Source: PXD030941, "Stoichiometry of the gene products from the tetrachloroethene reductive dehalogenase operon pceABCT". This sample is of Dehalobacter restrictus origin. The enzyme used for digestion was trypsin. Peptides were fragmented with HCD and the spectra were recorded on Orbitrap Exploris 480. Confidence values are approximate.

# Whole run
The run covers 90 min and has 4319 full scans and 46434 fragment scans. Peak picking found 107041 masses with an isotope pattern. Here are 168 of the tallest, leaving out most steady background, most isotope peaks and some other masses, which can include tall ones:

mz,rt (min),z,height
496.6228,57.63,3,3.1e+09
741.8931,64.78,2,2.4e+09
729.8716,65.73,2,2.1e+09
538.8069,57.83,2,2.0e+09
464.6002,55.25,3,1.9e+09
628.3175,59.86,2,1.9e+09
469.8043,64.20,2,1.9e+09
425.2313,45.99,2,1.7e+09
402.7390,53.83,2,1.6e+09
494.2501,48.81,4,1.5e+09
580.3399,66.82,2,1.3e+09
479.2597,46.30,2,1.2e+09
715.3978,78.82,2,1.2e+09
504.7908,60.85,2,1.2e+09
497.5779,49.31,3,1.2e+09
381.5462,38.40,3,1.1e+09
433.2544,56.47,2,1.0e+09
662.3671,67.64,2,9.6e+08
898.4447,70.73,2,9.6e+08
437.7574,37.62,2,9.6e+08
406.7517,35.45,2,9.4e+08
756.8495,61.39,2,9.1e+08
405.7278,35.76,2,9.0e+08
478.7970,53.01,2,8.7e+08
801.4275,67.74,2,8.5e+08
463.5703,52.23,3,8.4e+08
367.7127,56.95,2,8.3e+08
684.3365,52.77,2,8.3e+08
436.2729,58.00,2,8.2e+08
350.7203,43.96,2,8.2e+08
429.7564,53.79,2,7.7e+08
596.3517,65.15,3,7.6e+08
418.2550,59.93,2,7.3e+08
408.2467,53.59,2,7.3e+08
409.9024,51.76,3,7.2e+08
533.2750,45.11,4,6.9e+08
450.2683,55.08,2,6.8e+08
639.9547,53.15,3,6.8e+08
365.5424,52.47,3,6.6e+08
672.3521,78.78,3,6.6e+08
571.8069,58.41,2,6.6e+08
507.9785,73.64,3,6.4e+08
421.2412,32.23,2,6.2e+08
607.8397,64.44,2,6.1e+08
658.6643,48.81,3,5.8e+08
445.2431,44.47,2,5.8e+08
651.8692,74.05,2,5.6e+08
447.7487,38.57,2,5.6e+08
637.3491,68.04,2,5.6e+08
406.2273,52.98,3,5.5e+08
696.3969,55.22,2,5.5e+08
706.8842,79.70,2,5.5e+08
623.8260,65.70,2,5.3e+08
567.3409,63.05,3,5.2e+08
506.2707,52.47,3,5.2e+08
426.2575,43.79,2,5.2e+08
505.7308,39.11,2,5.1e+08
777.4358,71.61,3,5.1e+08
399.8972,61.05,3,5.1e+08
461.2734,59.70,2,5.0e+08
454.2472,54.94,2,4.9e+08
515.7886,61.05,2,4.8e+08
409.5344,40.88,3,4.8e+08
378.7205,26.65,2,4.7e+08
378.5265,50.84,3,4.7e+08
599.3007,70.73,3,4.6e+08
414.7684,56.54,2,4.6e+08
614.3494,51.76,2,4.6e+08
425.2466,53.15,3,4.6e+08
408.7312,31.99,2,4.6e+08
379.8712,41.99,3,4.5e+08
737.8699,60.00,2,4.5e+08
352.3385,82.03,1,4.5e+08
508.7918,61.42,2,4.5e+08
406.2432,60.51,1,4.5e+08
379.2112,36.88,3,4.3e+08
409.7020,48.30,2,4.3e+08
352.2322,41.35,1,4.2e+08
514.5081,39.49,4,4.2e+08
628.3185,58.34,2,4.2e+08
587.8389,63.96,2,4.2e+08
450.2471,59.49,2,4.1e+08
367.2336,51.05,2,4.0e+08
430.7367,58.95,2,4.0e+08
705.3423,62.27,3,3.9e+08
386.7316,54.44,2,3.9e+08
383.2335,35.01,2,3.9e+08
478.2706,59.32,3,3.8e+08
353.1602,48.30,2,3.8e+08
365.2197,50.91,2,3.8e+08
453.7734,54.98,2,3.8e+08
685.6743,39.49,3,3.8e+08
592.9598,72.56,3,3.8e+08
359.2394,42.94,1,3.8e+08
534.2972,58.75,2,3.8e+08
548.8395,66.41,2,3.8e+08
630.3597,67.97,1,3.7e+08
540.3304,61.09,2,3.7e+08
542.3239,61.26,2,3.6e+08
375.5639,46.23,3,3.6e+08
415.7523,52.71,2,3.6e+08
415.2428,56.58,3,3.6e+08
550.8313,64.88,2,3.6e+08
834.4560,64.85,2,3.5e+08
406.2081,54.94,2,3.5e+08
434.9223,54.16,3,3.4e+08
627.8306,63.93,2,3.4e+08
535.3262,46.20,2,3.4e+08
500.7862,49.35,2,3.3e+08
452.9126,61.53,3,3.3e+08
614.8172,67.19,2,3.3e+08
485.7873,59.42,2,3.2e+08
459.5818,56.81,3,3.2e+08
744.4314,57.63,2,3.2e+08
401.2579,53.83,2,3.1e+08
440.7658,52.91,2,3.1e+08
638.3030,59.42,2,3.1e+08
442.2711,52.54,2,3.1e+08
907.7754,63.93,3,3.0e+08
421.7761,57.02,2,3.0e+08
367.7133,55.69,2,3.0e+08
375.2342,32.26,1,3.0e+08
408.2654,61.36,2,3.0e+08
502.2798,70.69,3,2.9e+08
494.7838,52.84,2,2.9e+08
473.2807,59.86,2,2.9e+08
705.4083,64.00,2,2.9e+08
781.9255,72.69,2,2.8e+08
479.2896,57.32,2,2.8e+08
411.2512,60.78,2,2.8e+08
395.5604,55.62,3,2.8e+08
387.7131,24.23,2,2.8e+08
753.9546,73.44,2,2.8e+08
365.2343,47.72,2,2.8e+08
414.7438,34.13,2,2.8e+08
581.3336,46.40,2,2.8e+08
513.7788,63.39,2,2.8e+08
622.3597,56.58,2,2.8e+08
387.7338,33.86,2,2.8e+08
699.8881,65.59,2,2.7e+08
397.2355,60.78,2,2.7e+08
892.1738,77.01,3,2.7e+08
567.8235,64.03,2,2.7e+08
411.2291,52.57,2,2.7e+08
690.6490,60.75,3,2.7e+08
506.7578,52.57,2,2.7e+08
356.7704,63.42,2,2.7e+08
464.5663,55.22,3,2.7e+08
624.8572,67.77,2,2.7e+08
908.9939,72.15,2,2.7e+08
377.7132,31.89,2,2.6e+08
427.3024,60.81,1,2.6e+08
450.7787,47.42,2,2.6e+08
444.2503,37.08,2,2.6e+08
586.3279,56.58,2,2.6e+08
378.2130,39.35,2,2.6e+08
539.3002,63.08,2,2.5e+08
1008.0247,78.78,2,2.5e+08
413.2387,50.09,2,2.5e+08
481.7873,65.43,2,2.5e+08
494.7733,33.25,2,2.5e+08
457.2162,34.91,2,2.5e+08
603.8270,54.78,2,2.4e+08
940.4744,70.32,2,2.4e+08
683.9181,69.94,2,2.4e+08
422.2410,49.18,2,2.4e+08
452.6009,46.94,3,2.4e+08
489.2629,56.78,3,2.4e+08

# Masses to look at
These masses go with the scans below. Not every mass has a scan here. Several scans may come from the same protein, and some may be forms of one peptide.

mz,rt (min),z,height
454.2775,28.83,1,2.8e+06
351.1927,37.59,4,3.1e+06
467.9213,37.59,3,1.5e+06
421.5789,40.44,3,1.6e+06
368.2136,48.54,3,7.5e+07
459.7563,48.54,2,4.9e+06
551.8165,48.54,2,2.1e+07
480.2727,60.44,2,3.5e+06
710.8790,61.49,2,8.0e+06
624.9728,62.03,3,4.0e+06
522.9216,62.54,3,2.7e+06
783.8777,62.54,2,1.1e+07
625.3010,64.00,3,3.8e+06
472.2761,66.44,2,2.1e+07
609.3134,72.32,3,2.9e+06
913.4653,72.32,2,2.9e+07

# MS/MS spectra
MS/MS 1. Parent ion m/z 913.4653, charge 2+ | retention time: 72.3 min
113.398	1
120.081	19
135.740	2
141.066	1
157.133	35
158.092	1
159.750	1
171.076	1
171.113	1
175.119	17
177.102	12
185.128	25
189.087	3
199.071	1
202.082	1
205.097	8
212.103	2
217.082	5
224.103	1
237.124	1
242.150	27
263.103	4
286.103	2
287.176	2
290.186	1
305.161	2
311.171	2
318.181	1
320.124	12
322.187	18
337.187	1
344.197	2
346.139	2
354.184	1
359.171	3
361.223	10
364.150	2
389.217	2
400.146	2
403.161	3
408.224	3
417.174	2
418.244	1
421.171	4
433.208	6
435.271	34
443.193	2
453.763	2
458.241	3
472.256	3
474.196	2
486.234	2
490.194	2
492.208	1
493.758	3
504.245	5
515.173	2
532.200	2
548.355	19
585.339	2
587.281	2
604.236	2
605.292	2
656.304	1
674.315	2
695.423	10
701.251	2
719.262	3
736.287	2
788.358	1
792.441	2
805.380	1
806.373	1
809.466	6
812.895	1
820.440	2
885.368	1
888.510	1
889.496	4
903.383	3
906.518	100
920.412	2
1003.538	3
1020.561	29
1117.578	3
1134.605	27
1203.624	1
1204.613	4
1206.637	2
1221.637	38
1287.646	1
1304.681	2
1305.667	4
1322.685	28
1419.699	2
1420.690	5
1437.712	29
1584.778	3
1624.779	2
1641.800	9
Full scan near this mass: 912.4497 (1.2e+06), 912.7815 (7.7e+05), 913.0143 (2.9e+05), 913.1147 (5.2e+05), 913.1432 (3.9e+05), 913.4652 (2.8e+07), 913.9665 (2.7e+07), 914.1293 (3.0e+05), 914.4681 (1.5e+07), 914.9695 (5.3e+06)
First choice: ALGFDTSNNPNFILFR (prob. 0.99)
Protein: Pyridoxamine 5'-phosphate oxidase N-terminal domain-containing protein (GQ588_03615, A0A857DH02)
Peak annotations: {"imm(F)": 120.081, "a(2)": 157.133, "y(1)-NH3": 158.092, "internal TS-H2O": 171.076, "internal LG": 171.113, "y(1)": 175.119, "internal GF-CO": 177.102, "b(2)": 185.128, "internal TS": 189.087, "internal DT-H2O": 199.071, "internal SN": 202.082, "internal GF": 205.097, "internal NP": 212.103, "internal DT": 217.082, "b(3)": 242.150, "internal FD": 263.103, "y(2)-NH3": 305.161, "internal LGF": 318.181, "internal GFD": 320.124, "y(2)": 322.187, "internal FDT-H2O": 346.139, "internal PNF": 359.171, "a(4)": 361.223, "internal FDT": 364.150, "b(4)": 389.217, "internal TSNN": 417.174, "y(3)-NH3": 418.244, "internal GFDT": 421.171, "internal LGFD": 433.208, "y(3)": 435.271, "internal PNFI": 472.256, "b(5)-H2O": 486.234, "b(5)": 504.245, "y(4)": 548.355, "internal PNFIL": 585.339, "b(6)-H2O": 587.281, "b(6)": 605.292, "b(7)-H2O": 674.315, "y(5)": 695.423, "b(8)-H2O": 788.358, "y(6)-NH3": 792.441, "b(8)": 806.373, "y(6)": 809.466, "y(14)-NH3++": 812.895, "y(7)-NH3": 889.496, "b(9)-NH3": 903.383, "y(7)": 906.518, "b(9)": 920.412, "y(8)-NH3": 1003.538, "y(8)": 1020.561, "y(9)-NH3": 1117.578, "y(9)": 1134.605, "y(10)-H2O": 1203.624, "y(10)-NH3": 1204.613, "y(10)": 1221.637, "y(11)-H2O": 1304.681, "y(11)-NH3": 1305.667, "y(11)": 1322.685, "y(12)-H2O": 1419.699, "y(12)-NH3": 1420.690, "y(12)": 1437.712, "y(13)": 1584.778, "y(14)-NH3": 1624.779, "y(14)": 1641.800}

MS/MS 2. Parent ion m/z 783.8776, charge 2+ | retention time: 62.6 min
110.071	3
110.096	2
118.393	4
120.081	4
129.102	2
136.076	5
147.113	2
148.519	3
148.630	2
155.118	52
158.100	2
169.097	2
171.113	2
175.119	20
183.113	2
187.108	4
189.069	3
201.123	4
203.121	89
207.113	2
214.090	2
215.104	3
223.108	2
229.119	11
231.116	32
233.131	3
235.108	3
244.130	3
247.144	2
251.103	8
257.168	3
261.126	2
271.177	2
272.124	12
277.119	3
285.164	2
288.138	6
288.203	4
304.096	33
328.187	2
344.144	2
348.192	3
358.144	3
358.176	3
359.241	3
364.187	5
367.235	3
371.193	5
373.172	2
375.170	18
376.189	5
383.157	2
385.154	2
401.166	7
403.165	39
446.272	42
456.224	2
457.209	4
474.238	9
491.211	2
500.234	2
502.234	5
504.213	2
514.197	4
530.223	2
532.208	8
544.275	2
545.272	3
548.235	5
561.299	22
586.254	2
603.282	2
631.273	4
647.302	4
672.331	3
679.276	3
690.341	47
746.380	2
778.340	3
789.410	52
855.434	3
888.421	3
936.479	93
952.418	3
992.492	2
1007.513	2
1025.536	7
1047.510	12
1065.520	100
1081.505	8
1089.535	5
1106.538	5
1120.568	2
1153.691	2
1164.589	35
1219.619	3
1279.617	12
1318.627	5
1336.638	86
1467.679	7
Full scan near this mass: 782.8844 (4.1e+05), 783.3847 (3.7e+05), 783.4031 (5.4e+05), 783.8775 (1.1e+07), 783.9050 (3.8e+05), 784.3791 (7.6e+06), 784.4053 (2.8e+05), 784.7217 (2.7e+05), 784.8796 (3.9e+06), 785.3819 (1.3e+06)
First choice: VMGDVEFVEDSALR (prob. 0.99)
Protein: Pyridoxamine 5'-phosphate oxidase N-terminal domain-containing protein (GQ588_03615, A0A857DH02)
Peak annotations: {"imm(F)": 120.081, "y(1)": 175.119, "internal DV-CO": 187.108, "internal MG": 189.069, "internal VE-CO": 201.123, "a(2)": 203.121, "internal DV": 215.104, "internal VE": 229.119, "b(2)": 231.116, "internal FV": 247.144, "y(2)-NH3": 271.177, "internal GDV": 272.124, "internal EF": 277.119, "b(3)": 288.138, "y(2)": 288.203, "internal MGD": 304.096, "internal DVE": 344.144, "internal VEF-H2O": 358.176, "y(3)": 359.241, "a(4)": 375.170, "internal VEF": 376.189, "b(4)-H2O": 385.154, "internal GDVE": 401.166, "b(4)": 403.165, "y(4)": 446.272, "a(5)": 474.238, "internal DVEF": 491.211, "b(5)": 502.234, "y(5)-NH3": 544.275, "y(5)": 561.299, "a(6)": 603.282, "b(6)": 631.273, "y(6)-H2O": 672.331, "y(6)": 690.341, "b(7)": 778.340, "y(7)": 789.410, "y(8)": 936.479, "y(9)-H2O": 1047.510, "y(9)": 1065.520, "y(10)": 1164.589, "y(11)": 1279.617, "y(12)-H2O": 1318.627, "y(12)": 1336.638, "y(13)": 1467.679}

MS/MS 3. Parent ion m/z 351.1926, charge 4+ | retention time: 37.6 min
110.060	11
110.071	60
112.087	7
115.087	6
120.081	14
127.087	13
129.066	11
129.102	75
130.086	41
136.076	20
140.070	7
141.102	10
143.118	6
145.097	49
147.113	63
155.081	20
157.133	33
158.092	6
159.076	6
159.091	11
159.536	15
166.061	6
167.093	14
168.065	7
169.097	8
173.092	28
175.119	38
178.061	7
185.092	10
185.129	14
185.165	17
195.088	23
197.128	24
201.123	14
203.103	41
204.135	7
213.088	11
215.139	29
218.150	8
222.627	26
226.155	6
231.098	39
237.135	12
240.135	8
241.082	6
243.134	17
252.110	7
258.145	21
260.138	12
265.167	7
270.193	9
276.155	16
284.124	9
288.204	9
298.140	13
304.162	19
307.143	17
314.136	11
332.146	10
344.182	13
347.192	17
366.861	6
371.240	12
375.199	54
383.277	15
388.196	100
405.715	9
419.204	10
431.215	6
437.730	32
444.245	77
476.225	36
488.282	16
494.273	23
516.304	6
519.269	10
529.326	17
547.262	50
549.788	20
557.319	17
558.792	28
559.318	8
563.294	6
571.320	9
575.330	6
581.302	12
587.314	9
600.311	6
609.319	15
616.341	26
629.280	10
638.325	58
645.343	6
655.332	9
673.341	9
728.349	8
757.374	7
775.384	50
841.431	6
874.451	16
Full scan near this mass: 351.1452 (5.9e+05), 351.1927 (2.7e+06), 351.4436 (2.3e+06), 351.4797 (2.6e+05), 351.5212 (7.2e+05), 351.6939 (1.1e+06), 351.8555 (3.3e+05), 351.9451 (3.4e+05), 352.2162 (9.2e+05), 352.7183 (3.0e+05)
First choice: IATEIVHGHPAEK (prob. 0.99)
Protein: Universal stress protein (GQ588_01625, A0A857DFY0)
Peak annotations: {"imm(H)": 110.071, "y(1)-H2O": 129.102, "y(1)-NH3": 130.086, "y(1)": 147.113, "a(2)": 157.133, "b(2)": 185.129, "y(4)++": 222.627, "y(2)-H2O": 258.145, "y(2)": 276.155, "internal PAE": 298.140, "internal HGH": 332.146, "internal TEI": 344.182, "y(3)": 347.192, "y(7)++": 388.196, "internal VHGH": 431.215, "y(8)++": 437.730, "y(4)": 444.245, "y(9)++": 494.273, "y(10)-H2O++": 549.788, "y(10)++": 558.792, "y(5)-H2O": 563.294, "y(5)": 581.302, "y(11)-H2O++": 600.311, "y(11)++": 609.319, "y(6)": 638.325, "y(7)-H2O": 757.374, "y(7)": 775.384, "y(8)": 874.451}
Probable co-eluting peptide: EIGHGALAER, 3+, precursor 351.52. Ions: y(1) 175.119, b(2) 243.134, y(2) 304.162, y(3) 375.199, y(4) 488.282, y(5) 559.318, y(6) 616.341

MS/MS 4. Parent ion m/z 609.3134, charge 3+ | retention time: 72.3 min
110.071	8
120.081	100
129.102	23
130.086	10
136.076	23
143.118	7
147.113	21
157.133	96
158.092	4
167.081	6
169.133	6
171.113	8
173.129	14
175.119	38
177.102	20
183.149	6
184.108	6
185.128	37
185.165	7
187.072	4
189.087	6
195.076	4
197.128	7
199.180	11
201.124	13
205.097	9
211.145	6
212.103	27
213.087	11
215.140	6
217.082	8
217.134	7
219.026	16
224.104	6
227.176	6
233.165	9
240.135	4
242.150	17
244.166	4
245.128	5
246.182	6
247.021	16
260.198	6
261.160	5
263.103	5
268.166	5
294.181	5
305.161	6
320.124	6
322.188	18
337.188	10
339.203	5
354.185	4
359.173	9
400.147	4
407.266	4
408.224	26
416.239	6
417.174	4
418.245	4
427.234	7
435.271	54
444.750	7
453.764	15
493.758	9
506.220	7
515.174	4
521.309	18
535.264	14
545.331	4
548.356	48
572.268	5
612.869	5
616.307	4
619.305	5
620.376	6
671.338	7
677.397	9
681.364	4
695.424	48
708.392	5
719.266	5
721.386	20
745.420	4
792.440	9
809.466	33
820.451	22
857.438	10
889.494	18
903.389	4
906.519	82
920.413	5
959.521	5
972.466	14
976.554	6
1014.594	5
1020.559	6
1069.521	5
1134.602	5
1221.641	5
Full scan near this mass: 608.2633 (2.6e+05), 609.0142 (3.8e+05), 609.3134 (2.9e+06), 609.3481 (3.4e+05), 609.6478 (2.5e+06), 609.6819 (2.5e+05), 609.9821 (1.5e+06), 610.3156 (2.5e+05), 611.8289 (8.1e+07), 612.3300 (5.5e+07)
Same neutral mass as scan 1, in a different charge state and at about the same time. The peaks in common include scan 1's y(3), y(4), y(5), y(6), y(7), y(8), y(9) and y(10).
First choice: ALGFDTSNNPNFILFR (prob. 0.99)
Protein: Pyridoxamine 5'-phosphate oxidase N-terminal domain-containing protein (GQ588_03615, A0A857DH02)
Peak annotations: {"imm(F)": 120.081, "internal LG-CO": 143.118, "a(2)": 157.133, "y(1)-NH3": 158.092, "internal LG": 171.113, "y(1)": 175.119, "internal GF-CO": 177.102, "internal NP-CO": 184.108, "b(2)": 185.128, "internal TS": 189.087, "internal IL-CO": 199.180, "internal GF": 205.097, "internal NP": 212.103, "internal DT": 217.082, "internal IL": 227.176, "internal FI-CO": 233.165, "b(3)": 242.150, "internal FI": 261.160, "internal FD": 263.103, "y(2)-NH3": 305.161, "internal GFD": 320.124, "y(2)": 322.188, "internal PNF": 359.173, "internal TSNN": 417.174, "y(3)-NH3": 418.245, "y(3)": 435.271, "y(7)++": 453.764, "internal FILF": 521.309, "y(4)": 548.356, "y(5)": 695.424, "y(6)-NH3": 792.440, "y(6)": 809.466, "y(7)-NH3": 889.494, "b(9)-NH3": 903.389, "y(7)": 906.519, "b(9)": 920.413, "y(8)": 1020.559, "y(9)": 1134.602, "y(10)": 1221.641}

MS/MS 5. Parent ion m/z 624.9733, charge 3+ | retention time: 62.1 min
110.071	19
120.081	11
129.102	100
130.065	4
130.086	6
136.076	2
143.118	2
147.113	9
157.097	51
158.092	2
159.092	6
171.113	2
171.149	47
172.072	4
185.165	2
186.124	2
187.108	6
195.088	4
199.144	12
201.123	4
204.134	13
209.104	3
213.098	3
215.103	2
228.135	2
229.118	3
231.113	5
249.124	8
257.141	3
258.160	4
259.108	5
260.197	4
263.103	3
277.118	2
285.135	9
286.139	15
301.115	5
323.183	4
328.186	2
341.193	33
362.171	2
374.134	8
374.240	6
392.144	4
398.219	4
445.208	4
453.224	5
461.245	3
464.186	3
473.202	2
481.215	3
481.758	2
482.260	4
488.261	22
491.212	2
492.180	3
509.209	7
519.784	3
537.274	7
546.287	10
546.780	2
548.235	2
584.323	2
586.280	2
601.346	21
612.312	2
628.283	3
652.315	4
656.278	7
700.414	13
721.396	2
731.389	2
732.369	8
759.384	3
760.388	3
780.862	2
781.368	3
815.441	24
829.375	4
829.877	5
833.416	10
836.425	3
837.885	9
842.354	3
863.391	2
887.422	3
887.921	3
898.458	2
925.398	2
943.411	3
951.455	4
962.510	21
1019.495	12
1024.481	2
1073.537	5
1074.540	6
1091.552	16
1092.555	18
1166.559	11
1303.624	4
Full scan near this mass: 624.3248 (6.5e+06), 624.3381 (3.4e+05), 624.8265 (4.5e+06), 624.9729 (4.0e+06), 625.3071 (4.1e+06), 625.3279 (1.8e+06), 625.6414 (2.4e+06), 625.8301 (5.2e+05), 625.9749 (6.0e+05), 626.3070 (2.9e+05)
First choice: VVNGEAHFWTWGDNLK (prob. 0.99)
Protein: Pyridoxamine 5'-phosphate oxidase N-terminal domain-containing protein (GQ588_03615, A0A857DH02)
Peak annotations: {"imm(H)": 110.071, "imm(F)": 120.081, "y(1)-H2O": 129.102, "y(1)-NH3": 130.086, "y(1)": 147.113, "imm(W)": 159.092, "a(2)": 171.149, "b(2)": 199.144, "y(2)": 260.197, "internal NGE": 301.115, "y(3)": 374.240, "y(5)": 546.287, "y(10)++": 652.315, "y(6)": 732.369, "y(13)++": 780.862, "y(13)++ isotope": 781.368, "y(14)-NH3++": 829.375, "y(14)-NH3++ isotope": 829.877, "y(7)": 833.416, "y(14)++": 837.885, "y(15)++": 887.422, "y(15)++ isotope": 887.921, "y(8)": 1019.495, "y(9)": 1166.559, "y(10)": 1303.624}
Probable co-eluting peptide: GVEFDVLFHGK, 2+, precursor 624.33. Ions: b(2) 157.097, y(2) 204.134, b(3) 286.139, y(3) 341.193, y(4) 488.261, b(5) 548.235, y(5) 601.346, y(6) 700.414, b(7) 760.388, y(7) 815.441, y(8) 962.510, y(9) 1091.552

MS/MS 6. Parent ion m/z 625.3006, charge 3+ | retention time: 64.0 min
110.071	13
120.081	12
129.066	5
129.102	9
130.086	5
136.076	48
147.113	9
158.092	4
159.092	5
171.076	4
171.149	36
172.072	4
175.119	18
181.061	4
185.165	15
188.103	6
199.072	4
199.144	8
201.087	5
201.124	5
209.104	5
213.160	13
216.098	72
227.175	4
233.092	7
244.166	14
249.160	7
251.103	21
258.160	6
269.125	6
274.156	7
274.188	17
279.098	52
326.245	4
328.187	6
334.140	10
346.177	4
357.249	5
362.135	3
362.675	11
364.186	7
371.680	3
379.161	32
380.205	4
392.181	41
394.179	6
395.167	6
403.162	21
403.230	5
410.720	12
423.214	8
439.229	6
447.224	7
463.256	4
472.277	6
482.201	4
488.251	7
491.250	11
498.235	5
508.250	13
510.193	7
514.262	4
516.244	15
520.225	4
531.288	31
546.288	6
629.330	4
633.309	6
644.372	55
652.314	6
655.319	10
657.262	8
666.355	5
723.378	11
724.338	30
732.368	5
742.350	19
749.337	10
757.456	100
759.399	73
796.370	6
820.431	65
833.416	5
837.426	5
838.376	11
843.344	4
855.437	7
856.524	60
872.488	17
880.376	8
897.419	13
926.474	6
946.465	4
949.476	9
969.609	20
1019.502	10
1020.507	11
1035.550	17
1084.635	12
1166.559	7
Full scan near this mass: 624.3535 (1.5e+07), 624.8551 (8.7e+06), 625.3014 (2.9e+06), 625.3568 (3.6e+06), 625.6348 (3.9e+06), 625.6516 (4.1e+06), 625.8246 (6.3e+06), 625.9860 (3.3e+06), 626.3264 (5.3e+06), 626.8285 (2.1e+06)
Compared with scan 5, this peptide measures about 0.98 Da heavier. Recurring here: scan 5's b(2), y(1), y(5), y(6), y(7), y(8), y(9) and y(10)++. Shifted by that mass, divided by the ion's charge: that scan's y(14)++ to 838.376.
First choice: VVN[Deamidated]GEAHFWTWGDNLK (prob. 0.80)
Protein: Pyridoxamine 5'-phosphate oxidase N-terminal domain-containing protein (GQ588_03615, A0A857DH02), if the peptide is right
Peak annotations: {"imm(H)": 110.071, "imm(F)": 120.081, "y(1)-H2O": 129.102, "y(1)-NH3": 130.086, "y(1)": 147.113, "imm(W)": 159.092, "a(2)": 171.149, "b(2)": 199.144, "y(5)": 546.288, "y(10)++": 652.314, "y(6)": 732.368, "y(7)": 833.416, "y(14)++": 838.376, "y(8)": 1019.502, "y(8) isotope": 1020.507, "y(9)": 1166.559}

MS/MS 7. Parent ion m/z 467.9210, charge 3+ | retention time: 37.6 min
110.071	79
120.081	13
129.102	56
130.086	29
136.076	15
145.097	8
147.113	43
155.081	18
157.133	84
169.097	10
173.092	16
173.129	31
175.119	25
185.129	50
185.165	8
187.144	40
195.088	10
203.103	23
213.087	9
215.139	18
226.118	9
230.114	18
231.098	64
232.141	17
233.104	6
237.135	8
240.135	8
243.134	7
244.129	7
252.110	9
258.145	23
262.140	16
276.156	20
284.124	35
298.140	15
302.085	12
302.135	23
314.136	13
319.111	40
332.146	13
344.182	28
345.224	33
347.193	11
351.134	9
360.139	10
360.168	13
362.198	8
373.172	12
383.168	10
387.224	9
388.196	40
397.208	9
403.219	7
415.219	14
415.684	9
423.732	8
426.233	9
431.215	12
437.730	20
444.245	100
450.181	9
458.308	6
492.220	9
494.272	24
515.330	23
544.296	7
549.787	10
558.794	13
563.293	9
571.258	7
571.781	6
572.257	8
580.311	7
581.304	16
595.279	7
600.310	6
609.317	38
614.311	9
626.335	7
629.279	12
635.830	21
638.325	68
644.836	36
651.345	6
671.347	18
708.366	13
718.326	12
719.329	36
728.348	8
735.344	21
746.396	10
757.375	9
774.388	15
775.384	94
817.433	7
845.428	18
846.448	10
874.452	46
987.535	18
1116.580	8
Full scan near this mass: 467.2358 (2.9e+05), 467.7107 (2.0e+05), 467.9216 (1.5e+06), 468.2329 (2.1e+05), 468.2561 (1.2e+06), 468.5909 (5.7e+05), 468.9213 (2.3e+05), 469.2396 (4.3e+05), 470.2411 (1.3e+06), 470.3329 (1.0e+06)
Same neutral mass as scan 3, at another charge and at about the same time. Shared peaks include that scan's y(6), y(7), y(7)++, y(8), y(8)++, y(9)++, y(10)++ and y(11)++.
First choice: IATEIVHGHPAEK (prob. 0.99)
Protein: Universal stress protein (GQ588_01625, A0A857DFY0)
Peak annotations: {"imm(H)": 110.071, "y(1)-H2O": 129.102, "y(1)-NH3": 130.086, "internal AT-CO": 145.097, "y(1)": 147.113, "internal AT-H2O": 155.081, "a(2)": 157.133, "internal PA": 169.097, "internal AT": 173.092, "b(2)": 185.129, "internal HG": 195.088, "internal TE-CO": 203.103, "internal TE-H2O": 213.087, "internal EI-CO": 215.139, "internal TE": 231.098, "internal VH": 237.135, "internal EI": 243.134, "y(2)-H2O": 258.145, "y(2)": 276.156, "internal ATE-H2O": 284.124, "internal PAE": 298.140, "internal ATE": 302.135, "internal HGH": 332.146, "internal TEI": 344.182, "y(3)": 347.193, "a(4)": 387.224, "y(7)++": 388.196, "b(4)-H2O": 397.208, "b(4)": 415.219, "y(4)-H2O": 426.233, "internal VHGH": 431.215, "y(8)++": 437.730, "y(4)": 444.245, "y(9)++": 494.272, "y(10)-H2O++": 549.787, "y(10)++": 558.794, "y(5)-H2O": 563.293, "y(5)": 581.304, "y(11)-H2O++": 600.310, "y(11)++": 609.317, "y(12)-H2O++": 635.830, "y(6)": 638.325, "y(12)++": 644.836, "y(7)-H2O": 757.375, "y(7)": 775.384, "y(8)": 874.452, "y(9)": 987.535, "y(10)": 1116.580}

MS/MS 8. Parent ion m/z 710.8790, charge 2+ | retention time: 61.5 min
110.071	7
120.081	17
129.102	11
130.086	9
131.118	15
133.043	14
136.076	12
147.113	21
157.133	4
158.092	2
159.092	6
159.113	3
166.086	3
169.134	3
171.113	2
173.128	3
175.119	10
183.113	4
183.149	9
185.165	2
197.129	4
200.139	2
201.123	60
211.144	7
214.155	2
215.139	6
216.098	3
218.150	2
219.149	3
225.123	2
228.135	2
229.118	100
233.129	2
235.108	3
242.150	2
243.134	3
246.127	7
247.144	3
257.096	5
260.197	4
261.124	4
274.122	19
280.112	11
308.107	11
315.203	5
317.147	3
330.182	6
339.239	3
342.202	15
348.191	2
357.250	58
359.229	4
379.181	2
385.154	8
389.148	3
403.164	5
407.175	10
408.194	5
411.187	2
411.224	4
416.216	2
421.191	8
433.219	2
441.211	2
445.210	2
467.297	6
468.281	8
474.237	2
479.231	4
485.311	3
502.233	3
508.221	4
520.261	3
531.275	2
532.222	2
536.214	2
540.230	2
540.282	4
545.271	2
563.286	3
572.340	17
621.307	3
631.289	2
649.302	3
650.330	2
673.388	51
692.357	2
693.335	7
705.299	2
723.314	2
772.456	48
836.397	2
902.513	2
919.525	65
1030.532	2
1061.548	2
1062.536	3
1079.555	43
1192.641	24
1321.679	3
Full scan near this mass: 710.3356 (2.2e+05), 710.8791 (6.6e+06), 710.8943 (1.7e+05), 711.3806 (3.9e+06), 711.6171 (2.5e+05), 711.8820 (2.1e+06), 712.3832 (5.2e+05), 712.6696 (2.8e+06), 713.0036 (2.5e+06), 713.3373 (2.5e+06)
First choice: VELC[Carbamidomethyl]FVTSQPIK (prob. 0.99)
Protein: Pyridoxamine 5'-phosphate oxidase N-terminal domain-containing protein (GQ588_03615, A0A857DH02)
Peak annotations: {"imm(F)": 120.081, "y(1)-H2O": 129.102, "y(1)-NH3": 130.086, "imm(C(cam))": 133.043, "y(1)": 147.113, "internal PI-CO": 183.149, "a(2)": 201.123, "internal PI": 211.144, "internal EL-CO": 215.139, "internal SQ": 216.098, "internal FV-CO": 219.149, "internal EL-H2O": 225.123, "b(2)": 229.118, "internal EL": 243.134, "internal LC[Carbamidomethyl]-CO": 246.127, "internal FV": 247.144, "y(2)": 260.197, "internal LC[Carbamidomethyl]": 274.122, "internal C[Carbamidomethyl]F-CO": 280.112, "internal C[Carbamidomethyl]F": 308.107, "internal TSQ": 317.147, "internal FVT-H2O": 330.182, "y(3)-H2O": 339.239, "b(3)": 342.202, "internal FVT": 348.191, "y(3)": 357.250, "internal ELC[Carbamidomethyl]-H2O": 385.154, "internal ELC[Carbamidomethyl]": 403.164, "internal C[Carbamidomethyl]FV": 407.175, "internal VTSQ": 416.216, "internal LC[Carbamidomethyl]F": 421.191, "y(4)-H2O": 467.297, "y(4)-NH3": 468.281, "a(4)": 474.237, "y(4)": 485.311, "b(4)": 502.233, "internal C[Carbamidomethyl]FVT": 508.221, "internal LC[Carbamidomethyl]FV": 520.261, "y(9)-H2O++": 531.275, "y(9)++": 540.282, "y(5)": 572.340, "a(5)": 621.307, "b(5)-H2O": 631.289, "b(5)": 649.302, "y(6)": 673.388, "y(7)": 772.456, "y(8)": 919.525, "y(9)-H2O": 1061.548, "y(9)-NH3": 1062.536, "y(9)": 1079.555, "y(10)": 1192.641, "y(11)": 1321.679}

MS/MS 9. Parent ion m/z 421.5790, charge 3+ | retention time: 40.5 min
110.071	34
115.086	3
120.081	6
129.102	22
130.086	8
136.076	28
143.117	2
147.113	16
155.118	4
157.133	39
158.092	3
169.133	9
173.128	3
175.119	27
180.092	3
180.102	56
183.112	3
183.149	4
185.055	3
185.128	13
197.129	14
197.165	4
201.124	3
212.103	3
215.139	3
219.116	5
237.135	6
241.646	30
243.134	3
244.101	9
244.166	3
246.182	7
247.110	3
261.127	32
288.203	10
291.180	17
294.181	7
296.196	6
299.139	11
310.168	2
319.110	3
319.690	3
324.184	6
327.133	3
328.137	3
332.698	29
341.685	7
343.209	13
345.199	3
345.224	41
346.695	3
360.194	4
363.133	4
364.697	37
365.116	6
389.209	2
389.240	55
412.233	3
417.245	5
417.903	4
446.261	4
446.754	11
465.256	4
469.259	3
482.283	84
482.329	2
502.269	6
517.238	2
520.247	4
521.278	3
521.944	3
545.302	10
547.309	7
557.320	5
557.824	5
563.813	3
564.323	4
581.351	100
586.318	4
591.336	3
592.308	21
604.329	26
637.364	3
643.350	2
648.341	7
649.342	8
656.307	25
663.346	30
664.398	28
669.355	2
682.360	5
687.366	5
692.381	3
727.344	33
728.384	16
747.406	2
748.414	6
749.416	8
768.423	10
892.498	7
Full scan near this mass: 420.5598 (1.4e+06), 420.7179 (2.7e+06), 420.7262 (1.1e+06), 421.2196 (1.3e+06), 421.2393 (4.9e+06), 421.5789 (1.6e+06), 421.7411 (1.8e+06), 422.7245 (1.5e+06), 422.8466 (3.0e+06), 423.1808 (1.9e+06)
First choice: KIEPLHQEIR (prob. 0.90)
Protein: Universal stress protein (GQ588_01625, A0A857DFY0)
Peak annotations: {"imm(H)": 110.071, "y(1)-NH3": 158.092, "y(1)": 175.119, "y(2)": 288.203, "y(5)++": 341.685, "y(3)": 417.245, "y(7)++": 446.754, "y(8)-H2O++": 502.269, "y(4)": 545.302, "y(5)": 682.360, "y(7)": 892.498}
Probable co-eluting peptide: IM[Oxidation]VHGLR, 2+, precursor 421.24. Ions: b(2) 261.127, y(3) 345.224, b(3) 360.194, y(4) 482.283, y(5) 581.351, y(6) 728.384

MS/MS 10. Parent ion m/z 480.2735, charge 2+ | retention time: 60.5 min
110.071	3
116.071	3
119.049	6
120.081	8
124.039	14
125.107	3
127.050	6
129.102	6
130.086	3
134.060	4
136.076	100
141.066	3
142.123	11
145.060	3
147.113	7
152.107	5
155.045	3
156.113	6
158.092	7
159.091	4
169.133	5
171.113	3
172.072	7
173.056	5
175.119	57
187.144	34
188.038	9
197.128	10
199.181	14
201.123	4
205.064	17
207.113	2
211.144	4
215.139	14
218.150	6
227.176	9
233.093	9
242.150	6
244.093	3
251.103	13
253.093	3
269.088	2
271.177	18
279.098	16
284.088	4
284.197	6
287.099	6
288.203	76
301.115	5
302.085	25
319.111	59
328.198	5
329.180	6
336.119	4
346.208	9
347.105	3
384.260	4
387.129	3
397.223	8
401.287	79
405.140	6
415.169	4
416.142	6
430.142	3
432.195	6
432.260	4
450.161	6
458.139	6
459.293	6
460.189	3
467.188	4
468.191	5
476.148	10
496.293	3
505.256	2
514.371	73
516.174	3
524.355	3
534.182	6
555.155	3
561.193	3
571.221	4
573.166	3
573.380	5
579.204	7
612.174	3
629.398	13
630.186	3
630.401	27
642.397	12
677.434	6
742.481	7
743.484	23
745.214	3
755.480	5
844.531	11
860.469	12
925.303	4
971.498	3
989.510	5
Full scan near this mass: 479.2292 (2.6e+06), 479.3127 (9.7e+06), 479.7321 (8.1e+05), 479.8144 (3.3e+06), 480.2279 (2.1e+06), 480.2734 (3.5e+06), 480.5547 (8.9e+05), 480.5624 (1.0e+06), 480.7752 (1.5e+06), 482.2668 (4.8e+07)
First choice: GM[Oxidation]IPLWVK (prob. 0.55)
Protein: Pyridoxamine 5'-phosphate oxidase N-terminal domain-containing protein (GQ588_03615, A0A857DH02), if the peptide is right
Peak annotations: {"y(1)-H2O": 129.102, "y(1)-NH3": 130.086, "b(2)-CH4SO": 141.066, "y(1)": 147.113, "imm(W)": 159.091, "b(2)": 205.064, "y(3)": 432.260, "y(5)": 642.397, "y(6)": 755.480}
Probable co-eluting peptide: LTLGLIQAK, 2+, precursor 478.81. Ions: b(2) 215.139, y(2) 218.150, y(3) 346.208, y(4) 459.293, y(6) 629.398, y(7) 742.481

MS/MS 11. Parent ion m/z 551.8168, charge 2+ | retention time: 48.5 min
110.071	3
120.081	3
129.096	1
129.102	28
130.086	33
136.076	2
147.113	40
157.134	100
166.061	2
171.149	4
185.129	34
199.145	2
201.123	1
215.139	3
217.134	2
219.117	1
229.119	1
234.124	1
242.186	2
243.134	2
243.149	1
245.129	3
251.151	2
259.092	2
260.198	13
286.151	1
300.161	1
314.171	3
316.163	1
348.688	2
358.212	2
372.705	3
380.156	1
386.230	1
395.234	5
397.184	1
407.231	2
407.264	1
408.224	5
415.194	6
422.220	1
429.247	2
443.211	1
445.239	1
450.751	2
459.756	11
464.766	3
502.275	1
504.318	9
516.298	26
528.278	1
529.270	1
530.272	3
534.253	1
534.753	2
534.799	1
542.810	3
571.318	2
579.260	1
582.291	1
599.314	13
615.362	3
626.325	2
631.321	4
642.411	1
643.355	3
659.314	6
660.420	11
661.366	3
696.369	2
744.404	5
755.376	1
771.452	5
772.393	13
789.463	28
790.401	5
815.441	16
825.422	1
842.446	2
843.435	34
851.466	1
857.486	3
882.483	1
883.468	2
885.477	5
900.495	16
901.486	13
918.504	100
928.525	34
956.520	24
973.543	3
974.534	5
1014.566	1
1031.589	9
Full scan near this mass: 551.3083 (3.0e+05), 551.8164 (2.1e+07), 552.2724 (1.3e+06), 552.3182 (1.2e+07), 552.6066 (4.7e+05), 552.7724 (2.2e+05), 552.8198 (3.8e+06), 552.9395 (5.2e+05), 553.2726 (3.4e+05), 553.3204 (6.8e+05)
First choice: ALEERPFLK (prob. 0.99)
Protein: Pyridoxamine 5'-phosphate oxidase N-terminal domain-containing protein (GQ588_03615, A0A857DH02)
Peak annotations: {"imm(F)": 120.081, "y(1)-H2O": 129.102, "y(1)-NH3": 130.086, "y(1)": 147.113, "a(2)": 157.134, "b(2)": 185.129, "internal LE-CO": 215.139, "internal PF-CO": 217.134, "y(2)-H2O": 242.186, "internal LE": 243.134, "internal PF": 245.129, "internal EE": 259.092, "y(2)": 260.198, "internal ER": 286.151, "b(5)++": 300.161, "b(3)": 314.171, "b(6)++": 348.688, "internal PFL": 358.212, "y(6)-H2O++": 386.230, "y(6)++": 395.234, "internal EER-H2O": 397.184, "y(3)": 407.264, "internal EER": 415.194, "b(7)++": 422.220, "b(4)": 443.211, "y(7)-H2O++": 450.751, "y(7)++": 459.756, "y(4)": 504.318, "y(8)++": 516.298, "internal LEER": 528.278, "internal ERPF": 530.272, "parent-H2O++": 542.810, "a(5)": 571.318, "b(5)-NH3": 582.291, "b(5)": 599.314, "y(5)": 660.420, "b(6)": 696.369, "y(6)-H2O": 771.452, "y(6)": 789.463, "a(7)": 815.441, "b(7)-H2O": 825.422, "b(7)": 843.435, "y(7)-H2O": 900.495, "y(7)-NH3": 901.486, "y(7)": 918.504, "a(8)": 928.525, "b(8)": 956.520, "y(8)-NH3": 1014.566, "y(8)": 1031.589}

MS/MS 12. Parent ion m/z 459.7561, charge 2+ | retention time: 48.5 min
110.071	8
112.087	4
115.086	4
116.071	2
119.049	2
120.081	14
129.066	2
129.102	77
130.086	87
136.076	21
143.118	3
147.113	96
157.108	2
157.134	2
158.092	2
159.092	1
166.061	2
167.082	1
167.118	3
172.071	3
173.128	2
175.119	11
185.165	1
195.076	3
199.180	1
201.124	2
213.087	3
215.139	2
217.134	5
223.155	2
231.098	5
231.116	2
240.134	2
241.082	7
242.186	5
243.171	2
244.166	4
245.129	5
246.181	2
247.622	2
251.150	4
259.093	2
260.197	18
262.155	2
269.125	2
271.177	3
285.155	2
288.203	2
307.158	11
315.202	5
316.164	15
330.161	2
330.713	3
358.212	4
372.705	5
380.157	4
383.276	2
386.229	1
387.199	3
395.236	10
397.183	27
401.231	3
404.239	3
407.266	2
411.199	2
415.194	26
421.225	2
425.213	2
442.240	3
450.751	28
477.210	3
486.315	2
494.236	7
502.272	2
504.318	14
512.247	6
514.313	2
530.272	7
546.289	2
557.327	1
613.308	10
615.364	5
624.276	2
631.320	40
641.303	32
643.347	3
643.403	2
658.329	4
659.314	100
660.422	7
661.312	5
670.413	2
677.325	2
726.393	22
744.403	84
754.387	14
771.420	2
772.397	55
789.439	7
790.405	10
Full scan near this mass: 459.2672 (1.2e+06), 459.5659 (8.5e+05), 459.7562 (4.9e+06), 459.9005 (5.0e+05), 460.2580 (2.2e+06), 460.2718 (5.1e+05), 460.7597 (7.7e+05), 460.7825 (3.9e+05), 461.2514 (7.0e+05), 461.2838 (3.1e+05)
Against scan 11, this peptide measures about 184.12 Da lighter. The two peak together, so the shorter may have broken off the longer in the ion source. The peaks in common include scan 11's y(1), y(2), y(3), y(4), y(5) and y(6)++. Shifted by that mass, divided by the ion's charge: scan 11's b(4) to 259.093 (b(2) here), b(5) to 415.194 (b(3) here), b(6) to 512.247 (b(4) here), b(7) to 659.314 (b(5) here), b(7)++ to 330.161 (b(5)++ here).
First choice: EERPFLK (prob. 0.99)
Protein: Pyridoxamine 5'-phosphate oxidase N-terminal domain-containing protein (GQ588_03615, A0A857DH02)
Peak annotations: {"imm(R-NH3)": 112.087, "imm(F)": 120.081, "y(1)-H2O": 129.102, "y(1)-NH3": 130.086, "y(1)": 147.113, "internal PF-CO": 217.134, "a(2)": 231.098, "b(2)-H2O": 241.082, "y(2)-H2O": 242.186, "y(2)-NH3": 243.171, "internal PF": 245.129, "b(4)-H2O++": 247.622, "b(2)": 259.093, "y(2)": 260.197, "b(5)++": 330.161, "y(5)++": 330.713, "internal PFL": 358.212, "y(6)-H2O++": 386.229, "a(3)": 387.199, "y(6)++": 395.236, "b(3)-H2O": 397.183, "internal RPF": 401.231, "y(3)": 407.266, "b(3)": 415.194, "parent-H2O++": 450.751, "b(4)-H2O": 494.236, "y(4)": 504.318, "b(4)": 512.247, "internal RPFL": 514.313, "internal ERPF": 530.272, "a(5)": 631.320, "b(5)-H2O": 641.303, "b(5)": 659.314, "y(5)": 660.422, "a(6)": 744.403, "b(6)-H2O": 754.387, "b(6)": 772.397}

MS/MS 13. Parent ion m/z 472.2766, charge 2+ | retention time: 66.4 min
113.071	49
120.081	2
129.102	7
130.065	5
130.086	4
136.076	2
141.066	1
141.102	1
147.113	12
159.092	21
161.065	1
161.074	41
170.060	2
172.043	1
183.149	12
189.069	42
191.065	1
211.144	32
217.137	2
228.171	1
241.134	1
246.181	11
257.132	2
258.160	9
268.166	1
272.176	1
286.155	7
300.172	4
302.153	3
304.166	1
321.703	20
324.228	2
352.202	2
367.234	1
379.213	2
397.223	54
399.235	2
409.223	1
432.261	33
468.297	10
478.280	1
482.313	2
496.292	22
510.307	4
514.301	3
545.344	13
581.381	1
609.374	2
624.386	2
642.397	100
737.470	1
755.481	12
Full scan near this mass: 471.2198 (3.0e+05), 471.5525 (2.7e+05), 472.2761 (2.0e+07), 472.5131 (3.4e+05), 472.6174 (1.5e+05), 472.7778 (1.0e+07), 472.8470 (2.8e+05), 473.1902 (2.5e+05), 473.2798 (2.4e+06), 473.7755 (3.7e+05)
First choice: GMIPLWVK (prob. 0.98)
Protein: Pyridoxamine 5'-phosphate oxidase N-terminal domain-containing protein (GQ588_03615, A0A857DH02)
Peak annotations: {"y(1)-H2O": 129.102, "y(1)-NH3": 130.086, "y(1)": 147.113, "imm(W)": 159.092, "a(2)": 161.074, "internal IP-CO": 183.149, "b(2)": 189.069, "internal IP": 211.144, "y(2)-H2O": 228.171, "y(2)": 246.181, "internal WV-CO": 258.160, "internal LW-CO": 272.176, "internal WV": 286.155, "internal LW": 300.172, "b(3)": 302.153, "y(5)++": 321.703, "internal IPL": 324.228, "internal PLW": 397.223, "y(3)": 432.261, "internal PLWV": 496.292, "internal IPLW": 510.307, "y(4)": 545.344, "y(5)": 642.397, "y(6)": 755.481}

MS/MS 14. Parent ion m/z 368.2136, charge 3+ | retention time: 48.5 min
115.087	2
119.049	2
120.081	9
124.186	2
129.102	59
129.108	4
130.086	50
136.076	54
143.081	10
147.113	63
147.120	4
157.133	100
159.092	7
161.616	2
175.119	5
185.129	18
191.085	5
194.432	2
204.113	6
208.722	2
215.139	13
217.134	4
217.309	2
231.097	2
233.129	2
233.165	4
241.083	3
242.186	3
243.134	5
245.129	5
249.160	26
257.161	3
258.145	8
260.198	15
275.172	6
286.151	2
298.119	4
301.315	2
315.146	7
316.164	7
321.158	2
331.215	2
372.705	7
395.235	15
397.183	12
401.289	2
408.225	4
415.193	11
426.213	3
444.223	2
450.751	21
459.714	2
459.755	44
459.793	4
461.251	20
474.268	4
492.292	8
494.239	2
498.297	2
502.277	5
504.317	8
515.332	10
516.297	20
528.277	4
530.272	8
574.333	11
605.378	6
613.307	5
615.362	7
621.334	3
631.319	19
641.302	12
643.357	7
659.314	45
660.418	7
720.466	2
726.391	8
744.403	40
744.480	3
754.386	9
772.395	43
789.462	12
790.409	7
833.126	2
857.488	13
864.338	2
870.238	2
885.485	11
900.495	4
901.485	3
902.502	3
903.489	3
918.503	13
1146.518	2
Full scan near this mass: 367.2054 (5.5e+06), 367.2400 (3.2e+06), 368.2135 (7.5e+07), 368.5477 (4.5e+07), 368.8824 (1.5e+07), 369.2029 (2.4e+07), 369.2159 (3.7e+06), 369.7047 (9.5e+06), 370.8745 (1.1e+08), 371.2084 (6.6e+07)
Same neutral mass as scan 11, in a different charge state and at about the same time. Recurring here: that scan's y(2), y(4), y(5), y(6), y(6)++, y(7), y(7)++ and y(8)++.
First choice: ALEERPFLK (prob. 0.99)
Protein: Pyridoxamine 5'-phosphate oxidase N-terminal domain-containing protein (GQ588_03615, A0A857DH02)
Peak annotations: {"imm(F)": 120.081, "y(1)-H2O": 129.102, "y(1)-NH3": 130.086, "y(1)": 147.113, "a(2)": 157.133, "b(2)": 185.129, "y(2)-H2O": 242.186, "y(2)": 260.198, "y(6)++": 395.235, "internal EER-H2O": 397.183, "internal EER": 415.193, "y(7)-H2O++": 450.751, "y(7)++": 459.755, "y(4)": 504.317, "y(8)++": 516.297, "internal LEER": 528.277, "internal ERPF": 530.272, "y(5)": 660.418, "y(6)": 789.462, "y(7)-H2O": 900.495, "y(7)-NH3": 901.485, "y(7)": 918.503}

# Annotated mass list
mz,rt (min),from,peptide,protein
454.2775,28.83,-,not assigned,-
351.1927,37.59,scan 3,IATEIVHGHPAEK,Universal stress protein (A0A857DFY0)
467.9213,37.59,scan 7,IATEIVHGHPAEK,Universal stress protein (A0A857DFY0)
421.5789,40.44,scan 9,KIEPLHQEIR,Universal stress protein (A0A857DFY0)
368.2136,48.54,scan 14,ALEERPFLK,Pyridoxamine 5'-phosphate oxidase N-terminal domain-containing protein (A0A857DH02)
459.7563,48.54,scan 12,EERPFLK,Pyridoxamine 5'-phosphate oxidase N-terminal domain-containing protein (A0A857DH02)
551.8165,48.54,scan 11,ALEERPFLK,Pyridoxamine 5'-phosphate oxidase N-terminal domain-containing protein (A0A857DH02)
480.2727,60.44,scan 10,GM[Oxidation]IPLWVK (uncertain),"Pyridoxamine 5'-phosphate oxidase N-terminal domain-containing protein (A0A857DH02), if the peptide is right"
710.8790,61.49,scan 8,VELC[Carbamidomethyl]FVTSQPIK,Pyridoxamine 5'-phosphate oxidase N-terminal domain-containing protein (A0A857DH02)
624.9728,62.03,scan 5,VVNGEAHFWTWGDNLK,Pyridoxamine 5'-phosphate oxidase N-terminal domain-containing protein (A0A857DH02)
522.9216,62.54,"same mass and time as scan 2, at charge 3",VMGDVEFVEDSALR,Pyridoxamine 5'-phosphate oxidase N-terminal domain-containing protein (A0A857DH02)
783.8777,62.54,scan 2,VMGDVEFVEDSALR,Pyridoxamine 5'-phosphate oxidase N-terminal domain-containing protein (A0A857DH02)
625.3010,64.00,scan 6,VVN[Deamidated]GEAHFWTWGDNLK (uncertain),"Pyridoxamine 5'-phosphate oxidase N-terminal domain-containing protein (A0A857DH02), if the peptide is right"
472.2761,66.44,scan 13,GMIPLWVK,Pyridoxamine 5'-phosphate oxidase N-terminal domain-containing protein (A0A857DH02)
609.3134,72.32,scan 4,ALGFDTSNNPNFILFR,Pyridoxamine 5'-phosphate oxidase N-terminal domain-containing protein (A0A857DH02)
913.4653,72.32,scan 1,ALGFDTSNNPNFILFR,Pyridoxamine 5'-phosphate oxidase N-terminal domain-containing protein (A0A857DH02)

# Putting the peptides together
- Scans 1, 2, 4, 5, 8, 11, 12, 13 and 14: 7 peptides of Pyridoxamine 5'-phosphate oxidase N-terminal domain-containing protein (GQ588_03615, A0A857DH02). These scans cover residues 31-38, 62-73, 77-90 and 93-133 of its 142 residues. Scans 6 and 10 may belong here too.
- Scans 3, 7 and 9: 2 peptides of Universal stress protein (GQ588_01625, A0A857DFY0). These scans cover residues 62-71 and 81-93 of its 143 residues.